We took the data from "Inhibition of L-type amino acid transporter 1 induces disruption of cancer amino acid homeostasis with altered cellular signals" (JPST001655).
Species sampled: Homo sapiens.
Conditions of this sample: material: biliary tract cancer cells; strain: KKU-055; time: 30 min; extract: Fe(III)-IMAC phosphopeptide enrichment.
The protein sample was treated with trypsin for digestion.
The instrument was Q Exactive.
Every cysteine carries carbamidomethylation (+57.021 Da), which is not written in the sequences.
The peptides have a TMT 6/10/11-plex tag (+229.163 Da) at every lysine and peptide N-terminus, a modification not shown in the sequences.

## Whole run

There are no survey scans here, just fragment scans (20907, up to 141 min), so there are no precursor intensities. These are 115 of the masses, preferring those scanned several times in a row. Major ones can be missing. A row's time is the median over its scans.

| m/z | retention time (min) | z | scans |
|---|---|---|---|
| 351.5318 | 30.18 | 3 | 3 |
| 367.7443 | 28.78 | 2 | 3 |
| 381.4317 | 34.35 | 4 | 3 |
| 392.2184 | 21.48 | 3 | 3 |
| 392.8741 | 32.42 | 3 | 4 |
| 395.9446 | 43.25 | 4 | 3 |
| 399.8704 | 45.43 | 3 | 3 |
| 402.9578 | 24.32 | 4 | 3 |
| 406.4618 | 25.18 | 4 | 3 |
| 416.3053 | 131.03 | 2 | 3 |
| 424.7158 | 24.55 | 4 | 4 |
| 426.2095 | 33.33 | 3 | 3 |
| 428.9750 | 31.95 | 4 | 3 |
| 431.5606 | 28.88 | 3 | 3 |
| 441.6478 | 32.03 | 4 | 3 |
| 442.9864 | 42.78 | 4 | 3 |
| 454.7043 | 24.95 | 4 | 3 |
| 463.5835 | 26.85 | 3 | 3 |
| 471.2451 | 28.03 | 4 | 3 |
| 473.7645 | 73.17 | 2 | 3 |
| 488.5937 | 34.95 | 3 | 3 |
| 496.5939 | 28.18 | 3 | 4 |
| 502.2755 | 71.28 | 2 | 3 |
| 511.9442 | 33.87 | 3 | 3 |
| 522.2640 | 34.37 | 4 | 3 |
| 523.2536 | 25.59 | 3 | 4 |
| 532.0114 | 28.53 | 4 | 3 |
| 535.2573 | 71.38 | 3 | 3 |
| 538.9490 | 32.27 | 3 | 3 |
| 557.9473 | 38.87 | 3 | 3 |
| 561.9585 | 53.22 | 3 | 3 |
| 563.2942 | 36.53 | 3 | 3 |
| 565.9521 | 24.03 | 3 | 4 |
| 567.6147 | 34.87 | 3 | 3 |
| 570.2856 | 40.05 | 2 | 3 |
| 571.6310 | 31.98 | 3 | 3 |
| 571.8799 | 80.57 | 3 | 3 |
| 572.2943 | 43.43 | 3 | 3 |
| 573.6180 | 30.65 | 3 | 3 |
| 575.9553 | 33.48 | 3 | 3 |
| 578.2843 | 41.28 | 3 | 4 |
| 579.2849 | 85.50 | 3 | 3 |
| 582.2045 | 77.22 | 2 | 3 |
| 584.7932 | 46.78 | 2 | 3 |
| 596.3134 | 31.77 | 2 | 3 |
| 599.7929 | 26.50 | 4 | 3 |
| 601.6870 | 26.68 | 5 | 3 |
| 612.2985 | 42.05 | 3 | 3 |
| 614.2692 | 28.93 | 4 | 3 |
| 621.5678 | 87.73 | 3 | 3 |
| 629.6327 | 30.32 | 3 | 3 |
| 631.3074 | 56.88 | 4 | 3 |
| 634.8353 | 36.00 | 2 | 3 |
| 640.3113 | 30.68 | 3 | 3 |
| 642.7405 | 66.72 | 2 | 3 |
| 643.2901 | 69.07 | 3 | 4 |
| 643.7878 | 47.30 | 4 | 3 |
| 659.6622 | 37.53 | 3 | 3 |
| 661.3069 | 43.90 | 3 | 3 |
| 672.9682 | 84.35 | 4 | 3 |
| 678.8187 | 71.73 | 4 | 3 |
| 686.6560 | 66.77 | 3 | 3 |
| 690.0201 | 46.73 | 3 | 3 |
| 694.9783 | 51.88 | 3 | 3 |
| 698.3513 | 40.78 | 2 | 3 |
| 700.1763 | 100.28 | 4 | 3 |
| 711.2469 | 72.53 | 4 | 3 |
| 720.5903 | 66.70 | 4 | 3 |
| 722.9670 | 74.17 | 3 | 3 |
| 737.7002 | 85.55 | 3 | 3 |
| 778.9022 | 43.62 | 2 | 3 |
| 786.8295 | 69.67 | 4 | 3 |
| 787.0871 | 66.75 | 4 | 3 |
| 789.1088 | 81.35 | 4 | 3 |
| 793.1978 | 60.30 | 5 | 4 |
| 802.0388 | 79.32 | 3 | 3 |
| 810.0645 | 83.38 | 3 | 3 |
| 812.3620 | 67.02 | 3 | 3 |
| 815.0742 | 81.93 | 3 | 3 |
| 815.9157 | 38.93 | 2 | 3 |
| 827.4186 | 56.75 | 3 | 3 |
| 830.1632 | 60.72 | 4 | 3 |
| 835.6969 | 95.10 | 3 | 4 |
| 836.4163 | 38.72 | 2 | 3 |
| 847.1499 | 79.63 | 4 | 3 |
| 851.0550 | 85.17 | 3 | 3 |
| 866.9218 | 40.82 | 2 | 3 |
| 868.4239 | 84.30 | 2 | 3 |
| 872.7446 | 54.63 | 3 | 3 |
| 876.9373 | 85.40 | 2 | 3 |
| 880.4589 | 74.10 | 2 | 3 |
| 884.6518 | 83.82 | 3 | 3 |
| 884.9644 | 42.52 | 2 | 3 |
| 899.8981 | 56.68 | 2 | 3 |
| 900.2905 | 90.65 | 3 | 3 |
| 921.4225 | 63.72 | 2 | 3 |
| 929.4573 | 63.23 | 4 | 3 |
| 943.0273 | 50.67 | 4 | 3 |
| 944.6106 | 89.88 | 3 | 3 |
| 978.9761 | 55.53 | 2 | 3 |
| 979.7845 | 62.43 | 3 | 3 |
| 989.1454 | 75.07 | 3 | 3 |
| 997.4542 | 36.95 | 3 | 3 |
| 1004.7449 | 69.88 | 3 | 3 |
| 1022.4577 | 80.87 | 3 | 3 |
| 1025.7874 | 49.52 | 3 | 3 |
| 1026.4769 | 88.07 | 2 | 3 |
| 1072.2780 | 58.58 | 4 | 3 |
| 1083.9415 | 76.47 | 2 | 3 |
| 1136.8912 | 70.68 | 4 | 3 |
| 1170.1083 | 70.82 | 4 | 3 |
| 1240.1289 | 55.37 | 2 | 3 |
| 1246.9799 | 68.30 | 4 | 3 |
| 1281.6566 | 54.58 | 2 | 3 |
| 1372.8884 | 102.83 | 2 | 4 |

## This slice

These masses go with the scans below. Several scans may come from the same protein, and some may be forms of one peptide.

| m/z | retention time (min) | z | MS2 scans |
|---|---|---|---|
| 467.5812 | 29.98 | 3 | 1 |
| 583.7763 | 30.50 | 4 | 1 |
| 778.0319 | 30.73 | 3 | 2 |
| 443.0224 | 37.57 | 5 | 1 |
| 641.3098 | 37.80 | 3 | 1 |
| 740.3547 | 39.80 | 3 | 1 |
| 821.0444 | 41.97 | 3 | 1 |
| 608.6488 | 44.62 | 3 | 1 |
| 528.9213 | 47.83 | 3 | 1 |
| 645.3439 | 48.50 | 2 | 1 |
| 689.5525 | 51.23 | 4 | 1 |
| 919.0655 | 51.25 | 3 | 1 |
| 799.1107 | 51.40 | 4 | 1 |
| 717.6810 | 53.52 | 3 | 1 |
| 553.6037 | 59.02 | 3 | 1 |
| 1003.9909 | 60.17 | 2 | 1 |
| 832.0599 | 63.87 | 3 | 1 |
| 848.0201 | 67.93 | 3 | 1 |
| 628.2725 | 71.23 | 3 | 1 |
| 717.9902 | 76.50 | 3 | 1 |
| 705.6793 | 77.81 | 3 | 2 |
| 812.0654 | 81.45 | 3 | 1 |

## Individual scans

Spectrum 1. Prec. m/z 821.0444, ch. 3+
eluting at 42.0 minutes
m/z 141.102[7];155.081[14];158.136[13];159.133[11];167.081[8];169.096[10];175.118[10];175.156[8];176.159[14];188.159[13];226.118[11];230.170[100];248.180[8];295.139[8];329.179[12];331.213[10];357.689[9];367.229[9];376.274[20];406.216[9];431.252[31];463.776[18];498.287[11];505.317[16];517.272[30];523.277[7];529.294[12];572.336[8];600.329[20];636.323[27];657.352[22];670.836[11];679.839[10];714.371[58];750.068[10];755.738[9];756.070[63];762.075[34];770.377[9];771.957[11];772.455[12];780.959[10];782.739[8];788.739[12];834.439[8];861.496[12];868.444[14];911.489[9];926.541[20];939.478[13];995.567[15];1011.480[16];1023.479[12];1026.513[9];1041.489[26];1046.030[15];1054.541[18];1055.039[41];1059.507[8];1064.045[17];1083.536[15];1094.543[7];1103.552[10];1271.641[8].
Possible identities:
- AGGGGAGGPGASGPAAPSSPSS[Phospho]PSSAR, low, 55%
- AGGGGAGGPGASGPAAPSS[Phospho]PSSPSSAR, very low, 15%
- AGGGGAGGPGASGPAAPSSPS[Phospho]SPSSAR, very low, 10%
Marked peaks (first sequence):
m/z 175.118: y1
m/z 226.118: int. PGA
m/z 230.170: cleaved tag
m/z 517.272: y5
m/z 529.294: b5
m/z 572.336: a6
m/z 600.329: b6
m/z 657.352: b7
m/z 714.371: b8
m/z 770.377: y8-H3PO4
m/z 868.444: b10
m/z 911.489: a11
m/z 939.478: b11
m/z 1026.513: b12
m/z 1041.489: y11-H3PO4
m/z 1083.536: b13

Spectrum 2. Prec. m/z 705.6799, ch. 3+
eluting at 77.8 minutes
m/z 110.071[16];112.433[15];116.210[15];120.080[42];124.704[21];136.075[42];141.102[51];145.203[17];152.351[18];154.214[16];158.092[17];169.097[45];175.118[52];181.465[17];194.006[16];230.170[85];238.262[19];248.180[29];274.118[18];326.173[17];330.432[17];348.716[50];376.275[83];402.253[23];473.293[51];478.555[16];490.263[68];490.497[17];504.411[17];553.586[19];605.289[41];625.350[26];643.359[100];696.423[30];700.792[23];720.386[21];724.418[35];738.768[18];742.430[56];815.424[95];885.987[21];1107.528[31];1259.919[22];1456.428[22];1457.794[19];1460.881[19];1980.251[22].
Possible identities:
- TAATS[Phospho]VPAYEPLDSLDR, medium, 70%
- TAAT[Phospho]SVPAYEPLDSLDR, very low, 30%
Marked peaks (first sequence):
m/z 136.075: Y immonium
m/z 158.092: y1-NH3
m/z 175.118: y1
m/z 230.170: cleaved tag
m/z 326.173: int. PLD
m/z 402.253: b2
m/z 473.293: b3
m/z 490.263: y4
m/z 605.289: y5
m/z 643.359: b5-H3PO4
m/z 742.430: b6-H3PO4
m/z 815.424: y7
m/z 1107.528: y9

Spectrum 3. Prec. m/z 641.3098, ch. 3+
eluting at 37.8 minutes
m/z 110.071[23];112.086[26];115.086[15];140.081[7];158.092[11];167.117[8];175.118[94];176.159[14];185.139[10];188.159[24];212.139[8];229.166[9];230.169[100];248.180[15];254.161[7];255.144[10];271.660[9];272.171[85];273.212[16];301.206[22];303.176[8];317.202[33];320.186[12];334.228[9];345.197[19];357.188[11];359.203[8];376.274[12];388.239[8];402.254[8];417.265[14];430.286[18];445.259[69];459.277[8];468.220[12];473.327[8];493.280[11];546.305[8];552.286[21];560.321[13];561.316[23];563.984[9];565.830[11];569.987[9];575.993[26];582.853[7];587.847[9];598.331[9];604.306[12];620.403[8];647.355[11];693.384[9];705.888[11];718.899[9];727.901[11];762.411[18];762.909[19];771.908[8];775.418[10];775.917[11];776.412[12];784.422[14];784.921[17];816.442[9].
Possible identities:
- ASATSTS[Phospho]KPNS[Phospho]PR, low, 50%
- ASATST[Phospho]SKPNS[Phospho]PR, low, 40%
Marked peaks (first sequence):
m/z 112.086: R-NH3 immonium
m/z 158.092: y1-NH3
m/z 175.118: y1
m/z 230.169: cleaved tag
m/z 254.161: y2-H2O
m/z 255.144: y2-NH3
m/z 272.171: y2
m/z 273.212: a1
m/z 301.206: b1
m/z 388.239: b2
m/z 459.277: b3
m/z 552.286: y5-H3PO4
m/z 560.321: b4
m/z 587.847: b8-H3PO4++
m/z 647.355: b5

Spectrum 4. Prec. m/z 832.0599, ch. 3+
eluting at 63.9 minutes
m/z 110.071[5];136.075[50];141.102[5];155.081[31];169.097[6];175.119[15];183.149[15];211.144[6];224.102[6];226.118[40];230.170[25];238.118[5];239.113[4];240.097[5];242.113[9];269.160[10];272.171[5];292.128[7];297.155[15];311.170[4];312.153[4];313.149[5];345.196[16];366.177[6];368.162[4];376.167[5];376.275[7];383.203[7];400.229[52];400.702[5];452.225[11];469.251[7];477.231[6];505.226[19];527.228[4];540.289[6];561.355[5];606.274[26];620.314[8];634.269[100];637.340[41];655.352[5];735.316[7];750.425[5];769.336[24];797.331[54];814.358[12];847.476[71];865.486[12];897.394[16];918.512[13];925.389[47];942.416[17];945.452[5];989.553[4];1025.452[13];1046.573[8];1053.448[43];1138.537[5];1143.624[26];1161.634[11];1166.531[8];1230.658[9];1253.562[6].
Possible identities:
- DCEYQQISPGAAPLPAS[Phospho]PGAR, high, 99%
Marked peaks:
m/z 136.075: Y immonium
m/z 141.102: int. AP-CO
m/z 155.081: int. PG
m/z 169.097: int. AP
m/z 175.119: y1
m/z 183.149: int. PL-CO
m/z 211.144: int. PL
m/z 224.102: int. SPG-H2O
m/z 226.118: int. PGA
m/z 230.170: cleaved tag
m/z 242.113: int. SPG
m/z 292.128: int. YQ
m/z 297.155: int. PGAA
m/z 313.149: int. SPGA
m/z 345.196: b1
m/z 368.162: y7++
m/z 383.203: y4-NH3
m/z 400.229: y4
m/z 469.251: y5-H3PO4
m/z 477.231: a2
m/z 505.226: b2
m/z 540.289: y6-H3PO4
m/z 606.274: a3
m/z 634.269: b3
m/z 637.340: y7-H3PO4
m/z 735.316: y7
m/z 750.425: y8-H3PO4
m/z 769.336: a4
m/z 797.331: b4
m/z 847.476: y9-H3PO4
m/z 897.394: a5
m/z 918.512: y10-H3PO4
m/z 925.389: b5
m/z 945.452: y9
m/z 989.553: y11-H3PO4
m/z 1025.452: a6
m/z 1046.573: y12-H3PO4
m/z 1053.448: b6
m/z 1138.537: a7
m/z 1143.624: y13-H3PO4
m/z 1166.531: b7
m/z 1230.658: y14-H3PO4
m/z 1253.562: b8

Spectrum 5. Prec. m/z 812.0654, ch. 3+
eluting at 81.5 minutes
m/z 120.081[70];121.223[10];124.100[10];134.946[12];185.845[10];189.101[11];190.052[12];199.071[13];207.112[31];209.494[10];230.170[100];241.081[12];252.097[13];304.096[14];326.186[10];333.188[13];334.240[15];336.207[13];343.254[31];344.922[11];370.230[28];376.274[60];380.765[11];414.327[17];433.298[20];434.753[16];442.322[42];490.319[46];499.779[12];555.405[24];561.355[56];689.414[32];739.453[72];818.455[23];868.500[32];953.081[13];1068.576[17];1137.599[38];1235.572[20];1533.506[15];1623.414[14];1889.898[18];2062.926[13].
Possible identities:
- LVLS[Phospho]DEEASFESEQANK, high, 99%
Marked peaks:
m/z 120.081: F immonium
m/z 230.170: cleaved tag
m/z 343.254: b1
m/z 376.274: y1
m/z 414.327: a2
m/z 442.322: b2
m/z 490.319: y2
m/z 555.405: b3
m/z 561.355: y3
m/z 689.414: y4
m/z 739.453: b5-H3PO4
m/z 818.455: y5
m/z 868.500: b6-H3PO4
m/z 1068.576: b8-H3PO4
m/z 1235.572: b9-H2O

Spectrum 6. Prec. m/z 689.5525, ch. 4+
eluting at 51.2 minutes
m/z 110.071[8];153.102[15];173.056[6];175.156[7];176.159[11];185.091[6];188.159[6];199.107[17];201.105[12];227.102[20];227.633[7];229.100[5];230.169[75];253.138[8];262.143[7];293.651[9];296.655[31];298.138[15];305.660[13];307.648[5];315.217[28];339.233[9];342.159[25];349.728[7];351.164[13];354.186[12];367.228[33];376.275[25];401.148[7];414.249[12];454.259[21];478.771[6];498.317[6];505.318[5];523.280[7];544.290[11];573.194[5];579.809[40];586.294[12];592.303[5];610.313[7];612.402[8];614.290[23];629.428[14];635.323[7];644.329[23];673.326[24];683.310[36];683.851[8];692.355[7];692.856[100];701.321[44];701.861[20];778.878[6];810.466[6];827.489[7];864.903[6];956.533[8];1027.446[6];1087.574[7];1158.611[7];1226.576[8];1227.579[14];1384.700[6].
Possible identities:
- HSCSPMGDGDPEAMEES[Phospho]PRK, high, 99%
Marked peaks:
m/z 110.071: H immonium
m/z 173.056: int. GD
m/z 185.091: int. SP
m/z 199.107: int. PE-CO
m/z 201.105: int. PM-CO
m/z 227.102: int. PE
m/z 227.633: b2++
m/z 229.100: int. PM
m/z 230.169: cleaved tag
m/z 298.138: int. PEA
m/z 307.648: b3++
m/z 315.217: y3++
m/z 339.233: a1
m/z 342.159: b4-H2O++
m/z 349.728: y4-H3PO4++
m/z 351.164: b4++
m/z 367.228: b1
m/z 376.275: y1
m/z 401.148: int. PMGD
m/z 414.249: y5-H3PO4++
m/z 454.259: b2
m/z 478.771: y6-H3PO4++
m/z 544.290: y7-H3PO4++
m/z 573.194: int. PMGDGD
m/z 579.809: y8-H3PO4++
m/z 586.294: a3
m/z 612.402: y3-NH3
m/z 614.290: b3
m/z 629.428: y3
m/z 644.329: y9-H3PO4++
m/z 673.326: a4
m/z 683.310: b4-H2O
m/z 692.856: y10-H3PO4++
m/z 701.321: b4
m/z 778.878: y12-H3PO4++
m/z 827.489: y5-H3PO4
m/z 864.903: y14-H3PO4++
m/z 956.533: y6-H3PO4
m/z 1087.574: y7-H3PO4
m/z 1158.611: y8-H3PO4
m/z 1384.700: y10-H3PO4

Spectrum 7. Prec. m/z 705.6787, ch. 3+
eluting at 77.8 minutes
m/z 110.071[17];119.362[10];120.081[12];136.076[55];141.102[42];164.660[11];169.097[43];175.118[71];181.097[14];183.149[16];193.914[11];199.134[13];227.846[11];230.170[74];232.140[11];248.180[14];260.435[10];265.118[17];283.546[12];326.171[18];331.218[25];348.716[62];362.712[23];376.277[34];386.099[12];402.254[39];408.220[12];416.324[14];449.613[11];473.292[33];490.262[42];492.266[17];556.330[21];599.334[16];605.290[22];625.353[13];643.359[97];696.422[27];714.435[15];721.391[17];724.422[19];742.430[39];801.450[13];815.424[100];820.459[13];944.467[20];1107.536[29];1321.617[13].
Possible identities:
- TAAT[Phospho]SVPAYEPLDSLDR, low, 55%
- TAATS[Phospho]VPAYEPLDSLDR, low, 45%
Marked peaks (first sequence):
m/z 136.076: Y immonium
m/z 141.102: int. PA-CO
m/z 169.097: int. PA
m/z 175.118: y1
m/z 230.170: cleaved tag
m/z 326.171: int. PLD
m/z 331.218: b1
m/z 402.254: b2
m/z 408.220: y7++
m/z 473.292: b3
m/z 490.262: y4
m/z 556.330: b4-H3PO4
m/z 605.290: y5
m/z 643.359: b5-H3PO4
m/z 742.430: b6-H3PO4
m/z 815.424: y7
m/z 944.467: y8
m/z 1107.536: y9

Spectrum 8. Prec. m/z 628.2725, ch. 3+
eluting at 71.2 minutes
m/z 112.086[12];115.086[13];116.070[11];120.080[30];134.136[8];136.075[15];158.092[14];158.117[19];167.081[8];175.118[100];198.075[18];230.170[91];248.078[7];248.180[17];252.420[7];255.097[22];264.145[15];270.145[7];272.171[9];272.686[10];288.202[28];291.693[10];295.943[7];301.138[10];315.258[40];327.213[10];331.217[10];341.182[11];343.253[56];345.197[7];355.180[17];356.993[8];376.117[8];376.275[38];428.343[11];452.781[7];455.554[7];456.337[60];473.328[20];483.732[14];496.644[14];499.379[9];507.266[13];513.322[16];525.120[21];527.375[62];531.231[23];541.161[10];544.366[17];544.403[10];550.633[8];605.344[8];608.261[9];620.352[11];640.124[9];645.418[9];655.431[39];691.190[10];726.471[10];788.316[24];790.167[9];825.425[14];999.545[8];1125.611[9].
Possible identities: none found

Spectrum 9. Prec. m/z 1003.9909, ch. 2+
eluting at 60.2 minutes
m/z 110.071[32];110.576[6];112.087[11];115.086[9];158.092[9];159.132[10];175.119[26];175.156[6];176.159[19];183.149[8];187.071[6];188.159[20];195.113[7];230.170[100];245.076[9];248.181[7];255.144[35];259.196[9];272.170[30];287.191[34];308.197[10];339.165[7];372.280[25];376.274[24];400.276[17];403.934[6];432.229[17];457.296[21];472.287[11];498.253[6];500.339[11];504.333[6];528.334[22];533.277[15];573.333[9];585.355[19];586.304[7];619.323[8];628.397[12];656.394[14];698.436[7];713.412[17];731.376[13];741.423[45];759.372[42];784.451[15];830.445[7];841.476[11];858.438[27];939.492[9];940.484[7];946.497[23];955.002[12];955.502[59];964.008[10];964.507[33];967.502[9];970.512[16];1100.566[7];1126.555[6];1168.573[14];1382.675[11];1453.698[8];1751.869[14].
Possible identities:
- GLGAGAGAGEES[Phospho]PATSLPR, high, 99%
Marked peaks:
m/z 112.087: R-NH3 immonium
m/z 158.092: y1-NH3
m/z 175.119: y1
m/z 230.170: cleaved tag
m/z 255.144: y2-NH3
m/z 259.196: a1
m/z 272.170: y2
m/z 287.191: b1
m/z 372.280: a2
m/z 400.276: b2
m/z 457.296: b3
m/z 472.287: y4
m/z 500.339: a4
m/z 528.334: b4
m/z 573.333: y5
m/z 585.355: b5
m/z 628.397: a6
m/z 656.394: b6
m/z 713.412: b7
m/z 741.423: y7
m/z 784.451: b8
m/z 841.476: b9
m/z 939.492: y9-H3PO4
m/z 955.002: parent-H3PO4++
m/z 970.512: b10
m/z 1168.573: b12-H3PO4

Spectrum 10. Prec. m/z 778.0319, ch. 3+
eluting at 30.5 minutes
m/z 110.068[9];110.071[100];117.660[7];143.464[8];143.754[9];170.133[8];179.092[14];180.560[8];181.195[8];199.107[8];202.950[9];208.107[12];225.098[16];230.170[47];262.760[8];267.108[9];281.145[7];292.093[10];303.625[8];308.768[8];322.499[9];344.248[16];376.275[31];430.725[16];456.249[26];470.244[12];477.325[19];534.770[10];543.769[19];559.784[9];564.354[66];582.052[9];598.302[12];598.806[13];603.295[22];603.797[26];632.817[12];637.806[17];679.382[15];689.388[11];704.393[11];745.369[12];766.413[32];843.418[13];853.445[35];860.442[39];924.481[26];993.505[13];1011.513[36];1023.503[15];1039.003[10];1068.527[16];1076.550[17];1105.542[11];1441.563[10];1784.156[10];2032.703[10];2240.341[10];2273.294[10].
Possible identities:
- RGSSSSS[Phospho]PEHSASSDSTK, fairly high, 85%
- RGSSSS[Phospho]SPEHSASSDSTK, very low, 10%
Marked peaks (first sequence):
m/z 110.071: H immonium
m/z 225.098: int. HS
m/z 230.170: cleaved tag
m/z 267.108: int. EH
m/z 376.275: y1
m/z 430.725: b7-H3PO4++
m/z 477.325: y2
m/z 543.769: b9-H3PO4++
m/z 564.354: y3
m/z 679.382: y4
m/z 704.393: b5
m/z 745.369: parent-H3PO4+++
m/z 766.413: y5
m/z 853.445: y6
m/z 860.442: b7-H3PO4
m/z 924.481: y7
m/z 993.505: y8-H2O
m/z 1011.513: y8

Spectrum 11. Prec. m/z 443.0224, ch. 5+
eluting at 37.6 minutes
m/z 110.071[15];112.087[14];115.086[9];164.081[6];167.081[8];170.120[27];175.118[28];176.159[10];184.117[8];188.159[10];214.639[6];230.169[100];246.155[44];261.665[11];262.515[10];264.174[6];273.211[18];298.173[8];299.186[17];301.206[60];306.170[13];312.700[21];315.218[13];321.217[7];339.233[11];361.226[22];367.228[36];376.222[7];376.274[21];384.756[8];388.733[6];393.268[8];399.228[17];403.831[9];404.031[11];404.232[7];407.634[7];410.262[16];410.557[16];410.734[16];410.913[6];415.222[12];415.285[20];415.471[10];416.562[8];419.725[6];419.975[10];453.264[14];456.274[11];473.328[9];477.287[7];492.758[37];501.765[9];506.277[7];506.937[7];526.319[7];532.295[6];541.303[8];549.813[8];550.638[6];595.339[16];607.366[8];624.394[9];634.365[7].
Possible identities:
- HLDRS[Phospho]PES[Phospho]DRPRK, high, 99%
Marked peaks:
m/z 110.071: H immonium
m/z 112.087: R-NH3 immonium
m/z 184.117: b1++
m/z 230.169: cleaved tag
m/z 262.515: y4+++
m/z 298.173: b3++
m/z 315.218: y3++
m/z 339.233: a1
m/z 367.228: b1
m/z 376.222: b4++
m/z 376.274: y1
m/z 384.756: y4-NH3++
m/z 393.268: y4++
m/z 410.734: b5-H3PO4++
m/z 549.813: y7-H3PO4++
m/z 595.339: b3

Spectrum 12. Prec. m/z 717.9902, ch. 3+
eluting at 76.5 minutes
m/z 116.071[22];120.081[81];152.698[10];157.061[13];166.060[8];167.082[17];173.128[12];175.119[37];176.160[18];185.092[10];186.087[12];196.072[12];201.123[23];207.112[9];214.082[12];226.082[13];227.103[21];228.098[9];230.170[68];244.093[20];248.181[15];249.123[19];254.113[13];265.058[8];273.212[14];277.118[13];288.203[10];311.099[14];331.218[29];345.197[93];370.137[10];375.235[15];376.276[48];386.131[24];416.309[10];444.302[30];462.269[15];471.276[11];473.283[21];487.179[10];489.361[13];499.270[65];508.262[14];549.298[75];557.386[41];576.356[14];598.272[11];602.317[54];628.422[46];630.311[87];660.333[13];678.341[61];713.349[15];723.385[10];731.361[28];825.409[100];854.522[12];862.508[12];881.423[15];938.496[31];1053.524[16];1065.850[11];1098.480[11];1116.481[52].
Possible identities:
- DPGMTGS[Phospho]SGDIFESSSLR, medium, 70%
- DPGMTGSS[Phospho]GDIFESSSLR, very low, 25%
Marked peaks (first sequence):
m/z 120.081: F immonium
m/z 173.128: int. SL-CO
m/z 175.119: y1
m/z 201.123: int. SL
m/z 230.170: cleaved tag
m/z 249.123: int. FE-CO
m/z 277.118: int. FE
m/z 288.203: y2
m/z 345.197: b1
m/z 375.235: y3
m/z 462.269: y4
m/z 471.276: a3
m/z 499.270: b3
m/z 549.298: y5
m/z 602.317: a4
m/z 630.311: b4
m/z 660.333: y6-H2O
m/z 678.341: y6
m/z 713.349: b5-H2O
m/z 731.361: b5
m/z 825.409: y7
m/z 938.496: y8
m/z 1053.524: y9
m/z 1116.481: b10-H3PO4

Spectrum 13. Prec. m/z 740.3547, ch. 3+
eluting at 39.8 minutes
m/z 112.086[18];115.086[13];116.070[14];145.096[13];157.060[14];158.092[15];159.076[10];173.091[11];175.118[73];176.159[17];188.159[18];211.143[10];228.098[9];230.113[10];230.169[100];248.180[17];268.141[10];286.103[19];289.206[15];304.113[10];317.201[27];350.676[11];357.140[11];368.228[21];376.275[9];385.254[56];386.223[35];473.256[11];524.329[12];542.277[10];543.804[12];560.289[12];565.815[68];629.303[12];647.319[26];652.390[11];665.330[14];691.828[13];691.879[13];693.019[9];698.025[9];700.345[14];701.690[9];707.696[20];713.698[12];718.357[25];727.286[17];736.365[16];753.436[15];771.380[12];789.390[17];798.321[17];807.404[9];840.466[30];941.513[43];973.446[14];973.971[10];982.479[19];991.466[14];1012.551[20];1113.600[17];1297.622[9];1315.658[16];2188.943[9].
Possible identities:
- SSSSSAAS[Phospho]DTATSTQRPLR, very low, 30%
- SS[Phospho]SSSAASDTATSTQRPLR, very low, 30%
- SSS[Phospho]SSAASDTATSTQRPLR, very low, 15%
- SSSS[Phospho]SAASDTATSTQRPLR, very low, 5%
Marked peaks (first sequence):
m/z 112.086: R-NH3 immonium
m/z 145.096: int. TA-CO
m/z 158.092: y1-NH3
m/z 159.076: int. SA
m/z 173.091: int. TA
m/z 175.118: y1
m/z 211.143: int. PL
m/z 230.113: int. TQ
m/z 230.169: cleaved tag
m/z 289.206: a1
m/z 317.201: b1
m/z 368.228: y3-NH3
m/z 385.254: y3
m/z 386.223: b2-H2O
m/z 473.256: b3-H2O
m/z 524.329: y4-NH3
m/z 560.289: b4-H2O
m/z 565.815: y10++
m/z 647.319: b5-H2O
m/z 652.390: y5-NH3
m/z 665.330: b5
m/z 707.696: parent-H3PO4+++
m/z 718.357: b6-H2O
m/z 736.365: b6
m/z 753.436: y6-NH3
m/z 789.390: b7-H2O
m/z 807.404: b7
m/z 840.466: y7-NH3
m/z 941.513: y8-NH3
m/z 1012.551: y9-NH3
m/z 1113.600: y10-NH3

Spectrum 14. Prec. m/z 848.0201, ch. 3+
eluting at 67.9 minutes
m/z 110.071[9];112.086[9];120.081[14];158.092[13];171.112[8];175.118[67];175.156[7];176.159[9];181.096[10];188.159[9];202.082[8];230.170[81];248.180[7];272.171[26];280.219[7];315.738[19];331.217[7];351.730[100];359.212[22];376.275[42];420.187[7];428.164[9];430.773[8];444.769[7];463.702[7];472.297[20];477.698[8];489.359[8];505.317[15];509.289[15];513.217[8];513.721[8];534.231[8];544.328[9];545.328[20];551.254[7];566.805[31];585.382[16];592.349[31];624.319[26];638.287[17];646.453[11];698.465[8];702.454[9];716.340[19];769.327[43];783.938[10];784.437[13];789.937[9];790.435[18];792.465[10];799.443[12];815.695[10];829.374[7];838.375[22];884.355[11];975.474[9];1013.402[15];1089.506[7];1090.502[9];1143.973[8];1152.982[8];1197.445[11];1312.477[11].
Possible identities:
- KDWEDDS[Phospho]DEDMSNFDR, high, 99%
Marked peaks:
m/z 112.086: R-NH3 immonium
m/z 120.081: F immonium
m/z 158.092: y1-NH3
m/z 175.118: y1
m/z 202.082: int. SN
m/z 230.170: cleaved tag
m/z 351.730: b2++
m/z 420.187: y3-NH3
m/z 444.769: b3++
m/z 509.289: b4++
m/z 534.231: y4-NH3
m/z 551.254: y4
m/z 566.805: b5++
m/z 624.319: b6++
m/z 638.287: y5
m/z 702.454: b2
m/z 716.340: b8-H3PO4++
m/z 769.327: y6
m/z 838.375: b10-H3PO4++
m/z 884.355: y7
m/z 1013.402: y8
m/z 1197.445: y10-H3PO4
m/z 1312.477: y11-H3PO4

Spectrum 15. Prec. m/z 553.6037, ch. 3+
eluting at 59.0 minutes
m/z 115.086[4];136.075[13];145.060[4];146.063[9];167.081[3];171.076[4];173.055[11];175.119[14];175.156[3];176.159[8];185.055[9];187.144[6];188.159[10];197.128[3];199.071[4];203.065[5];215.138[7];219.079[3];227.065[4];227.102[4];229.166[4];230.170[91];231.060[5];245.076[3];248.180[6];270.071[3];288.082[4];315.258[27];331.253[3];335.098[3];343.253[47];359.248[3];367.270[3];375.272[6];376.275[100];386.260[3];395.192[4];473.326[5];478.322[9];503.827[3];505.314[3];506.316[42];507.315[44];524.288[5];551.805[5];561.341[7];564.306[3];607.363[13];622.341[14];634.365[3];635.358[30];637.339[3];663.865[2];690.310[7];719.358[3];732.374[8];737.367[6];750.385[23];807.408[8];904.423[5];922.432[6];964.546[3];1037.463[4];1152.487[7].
Possible identities:
- IYEDGDDDMK, high, 99%
Marked peaks:
m/z 136.075: Y immonium
m/z 145.060: int. DG-CO
m/z 173.055: int. DG
m/z 203.065: int. DD-CO
m/z 227.065: int. ED-H2O
m/z 230.170: cleaved tag
m/z 231.060: int. DD
m/z 245.076: int. ED
m/z 288.082: int. DGD
m/z 315.258: a1
m/z 343.253: b1
m/z 359.248: y1-NH3
m/z 376.275: y1
m/z 478.322: a2
m/z 506.316: b2
m/z 507.315: y2
m/z 607.363: a3
m/z 622.341: y3
m/z 635.358: b3
m/z 719.358: y4-H2O
m/z 732.374: b4-H2O
m/z 737.367: y4
m/z 750.385: b4
m/z 807.408: b5
m/z 904.423: b6-H2O
m/z 922.432: b6
m/z 1037.463: b7
m/z 1152.487: b8

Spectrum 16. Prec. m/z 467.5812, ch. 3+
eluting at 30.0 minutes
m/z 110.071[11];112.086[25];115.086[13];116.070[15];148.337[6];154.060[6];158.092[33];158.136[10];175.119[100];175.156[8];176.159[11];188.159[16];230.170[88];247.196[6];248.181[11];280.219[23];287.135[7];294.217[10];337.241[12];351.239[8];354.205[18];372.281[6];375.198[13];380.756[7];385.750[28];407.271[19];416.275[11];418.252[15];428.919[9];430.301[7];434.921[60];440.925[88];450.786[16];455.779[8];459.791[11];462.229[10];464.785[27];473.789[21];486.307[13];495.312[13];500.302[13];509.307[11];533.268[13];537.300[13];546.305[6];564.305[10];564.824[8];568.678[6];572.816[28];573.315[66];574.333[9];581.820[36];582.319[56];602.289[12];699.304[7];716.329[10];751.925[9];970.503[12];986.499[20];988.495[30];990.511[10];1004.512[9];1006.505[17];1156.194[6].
Possible identities:
- KNS[Phospho]ASAER, high, 99%
Marked peaks:
m/z 112.086: R-NH3 immonium
m/z 158.092: y1-NH3
m/z 175.119: y1
m/z 230.170: cleaved tag
m/z 287.135: y2-NH3
m/z 294.217: b1++
m/z 351.239: b2++
m/z 375.198: y3
m/z 385.750: b3-H3PO4++
m/z 434.921: parent-H3PO4+++
m/z 462.229: y4
m/z 464.785: b5-H3PO4++
m/z 500.302: b6-H3PO4++
m/z 533.268: y5
m/z 564.824: b7-H3PO4++
m/z 602.289: y6-H3PO4
m/z 716.329: y7-H3PO4

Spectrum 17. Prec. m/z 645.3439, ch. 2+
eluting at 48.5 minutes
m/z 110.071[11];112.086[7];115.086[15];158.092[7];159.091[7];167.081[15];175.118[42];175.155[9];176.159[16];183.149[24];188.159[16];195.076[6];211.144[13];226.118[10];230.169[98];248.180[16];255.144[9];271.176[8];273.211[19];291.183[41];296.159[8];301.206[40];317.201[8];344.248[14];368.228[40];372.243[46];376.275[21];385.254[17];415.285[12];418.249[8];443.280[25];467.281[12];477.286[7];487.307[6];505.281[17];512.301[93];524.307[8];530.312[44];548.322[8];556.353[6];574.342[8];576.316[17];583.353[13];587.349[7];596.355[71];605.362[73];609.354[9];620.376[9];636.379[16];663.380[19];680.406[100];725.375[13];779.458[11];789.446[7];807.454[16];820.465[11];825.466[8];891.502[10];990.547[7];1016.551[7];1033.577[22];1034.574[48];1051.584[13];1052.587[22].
Possible identities:
- AAAS[Phospho]PPTPIR, high, 99%
Marked peaks:
m/z 112.086: R-NH3 immonium
m/z 158.092: y1-NH3
m/z 175.118: y1
m/z 183.149: int. PI-CO
m/z 211.144: int. PI
m/z 230.169: cleaved tag
m/z 271.176: y2-NH3
m/z 273.211: a1
m/z 296.159: int. PPT
m/z 301.206: b1
m/z 344.248: a2
m/z 368.228: y3-NH3
m/z 372.243: b2
m/z 385.254: y3
m/z 415.285: a3
m/z 443.280: b3
m/z 512.301: b4-H3PO4
m/z 583.353: y5
m/z 596.355: parent-H3PO4++
m/z 609.354: b5-H3PO4
m/z 663.380: y6-NH3
m/z 680.406: y6
m/z 807.454: b7-H3PO4
m/z 820.465: y8-H3PO4
m/z 891.502: y9-H3PO4

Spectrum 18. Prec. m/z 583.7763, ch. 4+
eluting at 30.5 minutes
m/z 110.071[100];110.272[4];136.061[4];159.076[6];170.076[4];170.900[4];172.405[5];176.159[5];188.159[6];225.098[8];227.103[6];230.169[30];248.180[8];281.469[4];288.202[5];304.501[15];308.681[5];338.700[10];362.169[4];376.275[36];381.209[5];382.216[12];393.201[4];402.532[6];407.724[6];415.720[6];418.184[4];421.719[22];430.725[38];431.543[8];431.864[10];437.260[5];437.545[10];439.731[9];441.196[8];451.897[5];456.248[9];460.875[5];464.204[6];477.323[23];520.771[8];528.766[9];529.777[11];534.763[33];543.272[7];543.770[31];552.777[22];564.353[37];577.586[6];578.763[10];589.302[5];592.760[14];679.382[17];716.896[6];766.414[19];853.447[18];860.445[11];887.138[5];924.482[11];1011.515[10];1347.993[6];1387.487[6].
The same neutral mass as scan 10, at another charge and at about the same time. The peaks in common include scan 10's y1, y2, y3, y4, y5, y6, y7 and y8.
Possible identities:
- RGSSSSS[Phospho]PEHSASSDSTK, medium, 75%
- RGSSSS[Phospho]SPEHSASSDSTK, very low, 10%
- RGSSS[Phospho]SSPEHSASSDSTK, very low, 5%
- RGSS[Phospho]SSSPEHSASSDSTK, very low, 5%
Marked peaks (first sequence):
m/z 110.071: H immonium
m/z 159.076: int. SA
m/z 225.098: int. HS
m/z 227.103: int. PE
m/z 230.169: cleaved tag
m/z 376.275: y1
m/z 430.725: b7-H3PO4++
m/z 441.196: b10+++
m/z 477.323: y2
m/z 543.770: b9-H3PO4++
m/z 564.353: y3
m/z 592.760: b9++
m/z 679.382: y4
m/z 766.414: y5
m/z 853.447: y6
m/z 860.445: b7-H3PO4
m/z 924.482: y7
m/z 1011.515: y8

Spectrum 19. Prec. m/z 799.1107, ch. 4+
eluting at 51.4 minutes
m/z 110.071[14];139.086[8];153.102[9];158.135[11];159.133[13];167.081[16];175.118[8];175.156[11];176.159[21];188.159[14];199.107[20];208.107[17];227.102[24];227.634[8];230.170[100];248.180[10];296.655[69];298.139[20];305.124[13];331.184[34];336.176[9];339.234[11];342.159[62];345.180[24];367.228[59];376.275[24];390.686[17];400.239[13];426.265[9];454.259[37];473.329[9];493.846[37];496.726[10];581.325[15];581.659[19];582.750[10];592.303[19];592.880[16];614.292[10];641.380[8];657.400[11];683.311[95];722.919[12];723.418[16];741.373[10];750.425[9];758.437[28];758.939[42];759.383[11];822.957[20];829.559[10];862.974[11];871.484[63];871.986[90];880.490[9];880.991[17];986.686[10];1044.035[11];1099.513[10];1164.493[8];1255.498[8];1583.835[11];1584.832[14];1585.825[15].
Possible identities:
- HSCS[Phospho]PMGDGDPEAMEES[Phospho]PRKK with an M+1 precursor, high, 99%
Marked peaks:
m/z 110.071: H immonium
m/z 227.634: b2++
m/z 230.170: cleaved tag
m/z 298.139: int. PEA
m/z 339.234: a1
m/z 342.159: b4-H3PO4++
m/z 367.228: b1
m/z 376.275: y1
m/z 390.686: b5-H3PO4++
m/z 426.265: a2
m/z 454.259: b2
m/z 493.846: y4++
m/z 592.880: y6-H3PO4++
m/z 614.292: b3
m/z 657.400: y7-H3PO4++
m/z 683.311: b4-H3PO4
m/z 722.919: y8-H3PO4++
m/z 723.418: y8-H3PO4++ isotope
m/z 758.437: y9-H3PO4++
m/z 758.939: y9-H3PO4++ isotope
m/z 822.957: y10-H3PO4++
m/z 871.484: y11-H3PO4++
m/z 871.986: y11-H3PO4++ isotope
m/z 986.686: y4
m/z 1255.498: b10-H3PO4

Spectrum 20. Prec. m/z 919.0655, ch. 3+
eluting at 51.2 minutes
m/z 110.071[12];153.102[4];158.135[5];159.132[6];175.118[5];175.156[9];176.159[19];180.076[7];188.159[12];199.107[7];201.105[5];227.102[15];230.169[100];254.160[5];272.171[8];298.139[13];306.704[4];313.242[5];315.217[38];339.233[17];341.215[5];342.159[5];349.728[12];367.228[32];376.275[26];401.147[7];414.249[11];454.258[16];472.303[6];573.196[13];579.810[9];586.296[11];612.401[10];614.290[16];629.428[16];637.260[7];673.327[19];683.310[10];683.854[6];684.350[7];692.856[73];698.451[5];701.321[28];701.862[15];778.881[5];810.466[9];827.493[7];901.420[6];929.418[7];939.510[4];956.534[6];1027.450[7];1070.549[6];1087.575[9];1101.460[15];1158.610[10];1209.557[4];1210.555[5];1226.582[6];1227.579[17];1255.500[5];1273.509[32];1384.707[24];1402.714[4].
Same neutral mass as scan 6, at another charge and at about the same time. The peaks in common include scan 6's b1, b2, b3, b4, y1, y3 and y3++.
Possible identities:
- HSCSPMGDGDPEAMEES[Phospho]PRK, high, 99%
Marked peaks:
m/z 110.071: H immonium
m/z 199.107: int. PE-CO
m/z 227.102: int. PE
m/z 230.169: cleaved tag
m/z 254.160: int. PR
m/z 298.139: int. PEA
m/z 306.704: y3-NH3++
m/z 315.217: y3++
m/z 339.233: a1
m/z 342.159: b4-H2O++
m/z 349.728: y4-H3PO4++
m/z 367.228: b1
m/z 376.275: y1
m/z 401.147: int. PMGD
m/z 414.249: y5-H3PO4++
m/z 454.258: b2
m/z 573.196: int. PMGDGD
m/z 579.810: y8-H3PO4++
m/z 586.296: a3
m/z 612.401: y3-NH3
m/z 614.290: b3
m/z 629.428: y3
m/z 637.260: b10++
m/z 673.327: a4
m/z 683.310: b4-H2O
m/z 692.856: y10-H3PO4++
m/z 698.451: y4-H3PO4
m/z 701.321: b4
m/z 778.881: y12-H3PO4++
m/z 827.493: y5-H3PO4
m/z 901.420: a6
m/z 929.418: b6
m/z 956.534: y6-H3PO4
m/z 1087.575: y7-H3PO4
m/z 1101.460: b8
m/z 1158.610: y8-H3PO4
m/z 1255.500: b10-H2O
m/z 1273.509: b10
m/z 1384.707: y10-H3PO4

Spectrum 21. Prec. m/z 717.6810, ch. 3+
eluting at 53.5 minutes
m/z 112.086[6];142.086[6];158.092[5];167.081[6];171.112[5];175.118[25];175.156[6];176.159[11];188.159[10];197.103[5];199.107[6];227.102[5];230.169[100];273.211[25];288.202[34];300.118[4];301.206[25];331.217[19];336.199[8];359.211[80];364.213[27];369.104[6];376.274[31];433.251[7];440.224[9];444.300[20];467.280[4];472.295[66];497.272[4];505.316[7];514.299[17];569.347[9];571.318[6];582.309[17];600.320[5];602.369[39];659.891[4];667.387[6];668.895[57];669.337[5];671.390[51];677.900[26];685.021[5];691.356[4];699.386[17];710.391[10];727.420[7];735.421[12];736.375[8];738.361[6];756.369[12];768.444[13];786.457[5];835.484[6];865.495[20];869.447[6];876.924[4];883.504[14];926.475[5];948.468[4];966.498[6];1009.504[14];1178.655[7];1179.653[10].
Possible identities:
- APS[Phospho]DSSLGTPSDGRPELR, low, 40%
- APSDS[Phospho]SLGTPSDGRPELR, very low, 35%
- APSDSS[Phospho]LGTPSDGRPELR, very low, 15%
Marked peaks (first sequence):
m/z 112.086: R-NH3 immonium
m/z 158.092: y1-NH3
m/z 175.118: y1
m/z 230.169: cleaved tag
m/z 273.211: a1
m/z 288.202: y2
m/z 300.118: int. PSD
m/z 301.206: b1
m/z 364.213: y6++
m/z 440.224: int. GRPE
m/z 467.280: b3-H3PO4
m/z 497.272: y4-NH3
m/z 514.299: y4
m/z 582.309: b4-H3PO4
m/z 669.337: b5-H3PO4
m/z 685.021: parent-H3PO4+++
m/z 710.391: y6-NH3
m/z 727.420: y6
m/z 736.375: y14++
m/z 756.369: b6-H3PO4
m/z 869.447: b7-H3PO4
m/z 876.924: y17-H3PO4++
m/z 926.475: b8-H3PO4
m/z 1009.504: y9-NH3

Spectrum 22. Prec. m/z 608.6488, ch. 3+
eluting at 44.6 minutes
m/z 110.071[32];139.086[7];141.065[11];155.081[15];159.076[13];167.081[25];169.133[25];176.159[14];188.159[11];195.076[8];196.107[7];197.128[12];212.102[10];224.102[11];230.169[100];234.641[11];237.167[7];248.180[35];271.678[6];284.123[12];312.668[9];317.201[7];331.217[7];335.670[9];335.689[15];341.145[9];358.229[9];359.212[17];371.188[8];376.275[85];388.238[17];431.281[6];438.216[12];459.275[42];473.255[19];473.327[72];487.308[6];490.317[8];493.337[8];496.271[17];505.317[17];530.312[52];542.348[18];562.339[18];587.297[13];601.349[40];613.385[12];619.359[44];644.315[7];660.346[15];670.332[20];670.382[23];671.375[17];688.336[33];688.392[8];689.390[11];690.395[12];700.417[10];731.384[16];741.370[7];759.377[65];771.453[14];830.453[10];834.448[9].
Possible identities:
- QDGGTAPVASAS[Phospho]PK, high, 99%
Marked peaks:
m/z 230.169: cleaved tag
m/z 237.167: y2++
m/z 271.678: y3-H3PO4++
m/z 358.229: b1
m/z 376.275: y1
m/z 473.255: b2
m/z 473.327: y2
m/z 542.348: y3-H3PO4
m/z 587.297: b4
m/z 613.385: y4-H3PO4
m/z 670.332: b5-H2O
m/z 700.417: y5-H3PO4
m/z 731.384: a6
m/z 741.370: b6-H2O
m/z 759.377: b6
m/z 771.453: y6-H3PO4

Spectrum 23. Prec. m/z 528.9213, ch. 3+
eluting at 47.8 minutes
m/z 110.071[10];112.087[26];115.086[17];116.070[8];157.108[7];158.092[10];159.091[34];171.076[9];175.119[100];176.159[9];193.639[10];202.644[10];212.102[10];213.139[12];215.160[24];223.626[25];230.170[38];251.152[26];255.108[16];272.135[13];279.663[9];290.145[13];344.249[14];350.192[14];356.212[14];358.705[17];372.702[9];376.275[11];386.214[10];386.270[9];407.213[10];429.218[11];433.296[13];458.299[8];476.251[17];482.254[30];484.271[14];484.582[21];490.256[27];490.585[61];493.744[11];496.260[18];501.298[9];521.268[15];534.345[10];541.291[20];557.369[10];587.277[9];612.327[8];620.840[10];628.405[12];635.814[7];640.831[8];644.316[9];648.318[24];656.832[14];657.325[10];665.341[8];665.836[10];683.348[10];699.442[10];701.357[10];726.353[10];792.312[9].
Possible identities:
- RDGWS[Phospho]LDRDR, high, 99%
Marked peaks:
m/z 112.087: R-NH3 immonium
m/z 157.108: y1-H2O
m/z 158.092: y1-NH3
m/z 159.091: W immonium
m/z 175.119: y1
m/z 193.639: b1++
m/z 223.626: y3++
m/z 230.170: cleaved tag
m/z 251.152: b2++
m/z 272.135: y2-H2O
m/z 279.663: b3++
m/z 290.145: y2
m/z 372.702: b4++
m/z 386.270: b1
m/z 407.213: b5-H3PO4++
m/z 429.218: y3-NH3
m/z 484.271: b2-NH3
m/z 493.744: y8-H3PO4++
m/z 496.260: parent-H3PO4+++
m/z 501.298: b2
m/z 521.268: b7-H3PO4++
m/z 541.291: b3-NH3
m/z 656.832: b9-H3PO4++
m/z 657.325: y5-NH3

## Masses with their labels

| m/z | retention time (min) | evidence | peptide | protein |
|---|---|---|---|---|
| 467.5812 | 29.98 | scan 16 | KNS[Phospho]ASAER | RBM15 |
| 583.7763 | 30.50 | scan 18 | RGSSSSS[Phospho]PEHSASSDSTK (site uncertain) | USP36 |
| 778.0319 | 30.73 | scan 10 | RGSSSSS[Phospho]PEHSASSDSTK (site uncertain) | USP36 |
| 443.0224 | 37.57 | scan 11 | HLDRS[Phospho]PES[Phospho]DRPRK | RBM15 |
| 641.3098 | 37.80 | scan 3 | ASATSTS[Phospho]KPNS[Phospho]PR (site uncertain) | USP31 |
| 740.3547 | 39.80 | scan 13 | SSSSSAAS[Phospho]DTATSTQRPLR (site uncertain) | RBM15 |
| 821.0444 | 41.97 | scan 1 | AGGGGAGGPGASGPAAPSSPSS[Phospho]PSSAR (site uncertain) | USP31 |
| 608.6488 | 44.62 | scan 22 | QDGGTAPVASAS[Phospho]PK | RBM15 |
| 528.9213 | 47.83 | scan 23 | RDGWS[Phospho]LDRDR | RBM15 |
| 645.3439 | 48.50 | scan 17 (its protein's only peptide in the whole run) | AAAS[Phospho]PPTPIR | PSRC1 (rests on one peptide) |
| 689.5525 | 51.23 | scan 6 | HSCSPMGDGDPEAMEES[Phospho]PRK | USP36 |
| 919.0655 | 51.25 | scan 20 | HSCSPMGDGDPEAMEES[Phospho]PRK | USP36 |
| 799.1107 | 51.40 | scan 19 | HSCS[Phospho]PMGDGDPEAMEES[Phospho]PRKK with an M+1 precursor | USP36 |
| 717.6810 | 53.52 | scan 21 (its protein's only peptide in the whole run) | APS[Phospho]DSSLGTPSDGRPELR (site uncertain) | TRIP10 (rests on one peptide) |
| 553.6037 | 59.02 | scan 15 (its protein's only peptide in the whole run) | IYEDGDDDMK | CACYBP (rests on one peptide) |
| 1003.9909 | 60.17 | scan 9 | GLGAGAGAGEES[Phospho]PATSLPR | PGRMC2 |
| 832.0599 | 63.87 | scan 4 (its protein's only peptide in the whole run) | DCEYQQISPGAAPLPAS[Phospho]PGAR | ZDHHC18 (rests on one peptide) |
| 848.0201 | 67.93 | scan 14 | KDWEDDS[Phospho]DEDMSNFDR | PTGES3 |
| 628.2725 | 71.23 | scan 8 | unknown | - |
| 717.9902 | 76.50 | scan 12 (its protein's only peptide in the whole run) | DPGMTGS[Phospho]SGDIFESSSLR (site uncertain) | ARHGAP6 (rests on one peptide) |
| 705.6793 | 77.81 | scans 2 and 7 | TAATS[Phospho]VPAYEPLDSLDR (site uncertain) | RBM15 |
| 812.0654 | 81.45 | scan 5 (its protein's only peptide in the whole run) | LVLS[Phospho]DEEASFESEQANK | ICA1L (rests on one peptide) |

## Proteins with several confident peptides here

- Scans 1 and 3: 2 peptides of Ubiquitin carboxyl-terminal hydrolase 31 (USP31, Q70CQ4). These scans cover residues 33-59 and 1168-1180 of its 1352 residues.
- Scans 2, 7, 11, 13, 16, 22 and 23: 6 peptides of RNA-binding protein 15 (RBM15, Q96T37). These scans cover residues 600-616, 618-627, 652-664, 720-727, 770-783 and 871-889 of its 977 residues.
- Scans 6, 10, 18, 19 and 20: 3 peptides of Ubiquitin carboxyl-terminal hydrolase 36 (USP36, Q9P275). These scans cover residues 608-625 and 936-956 of its 1123 residues.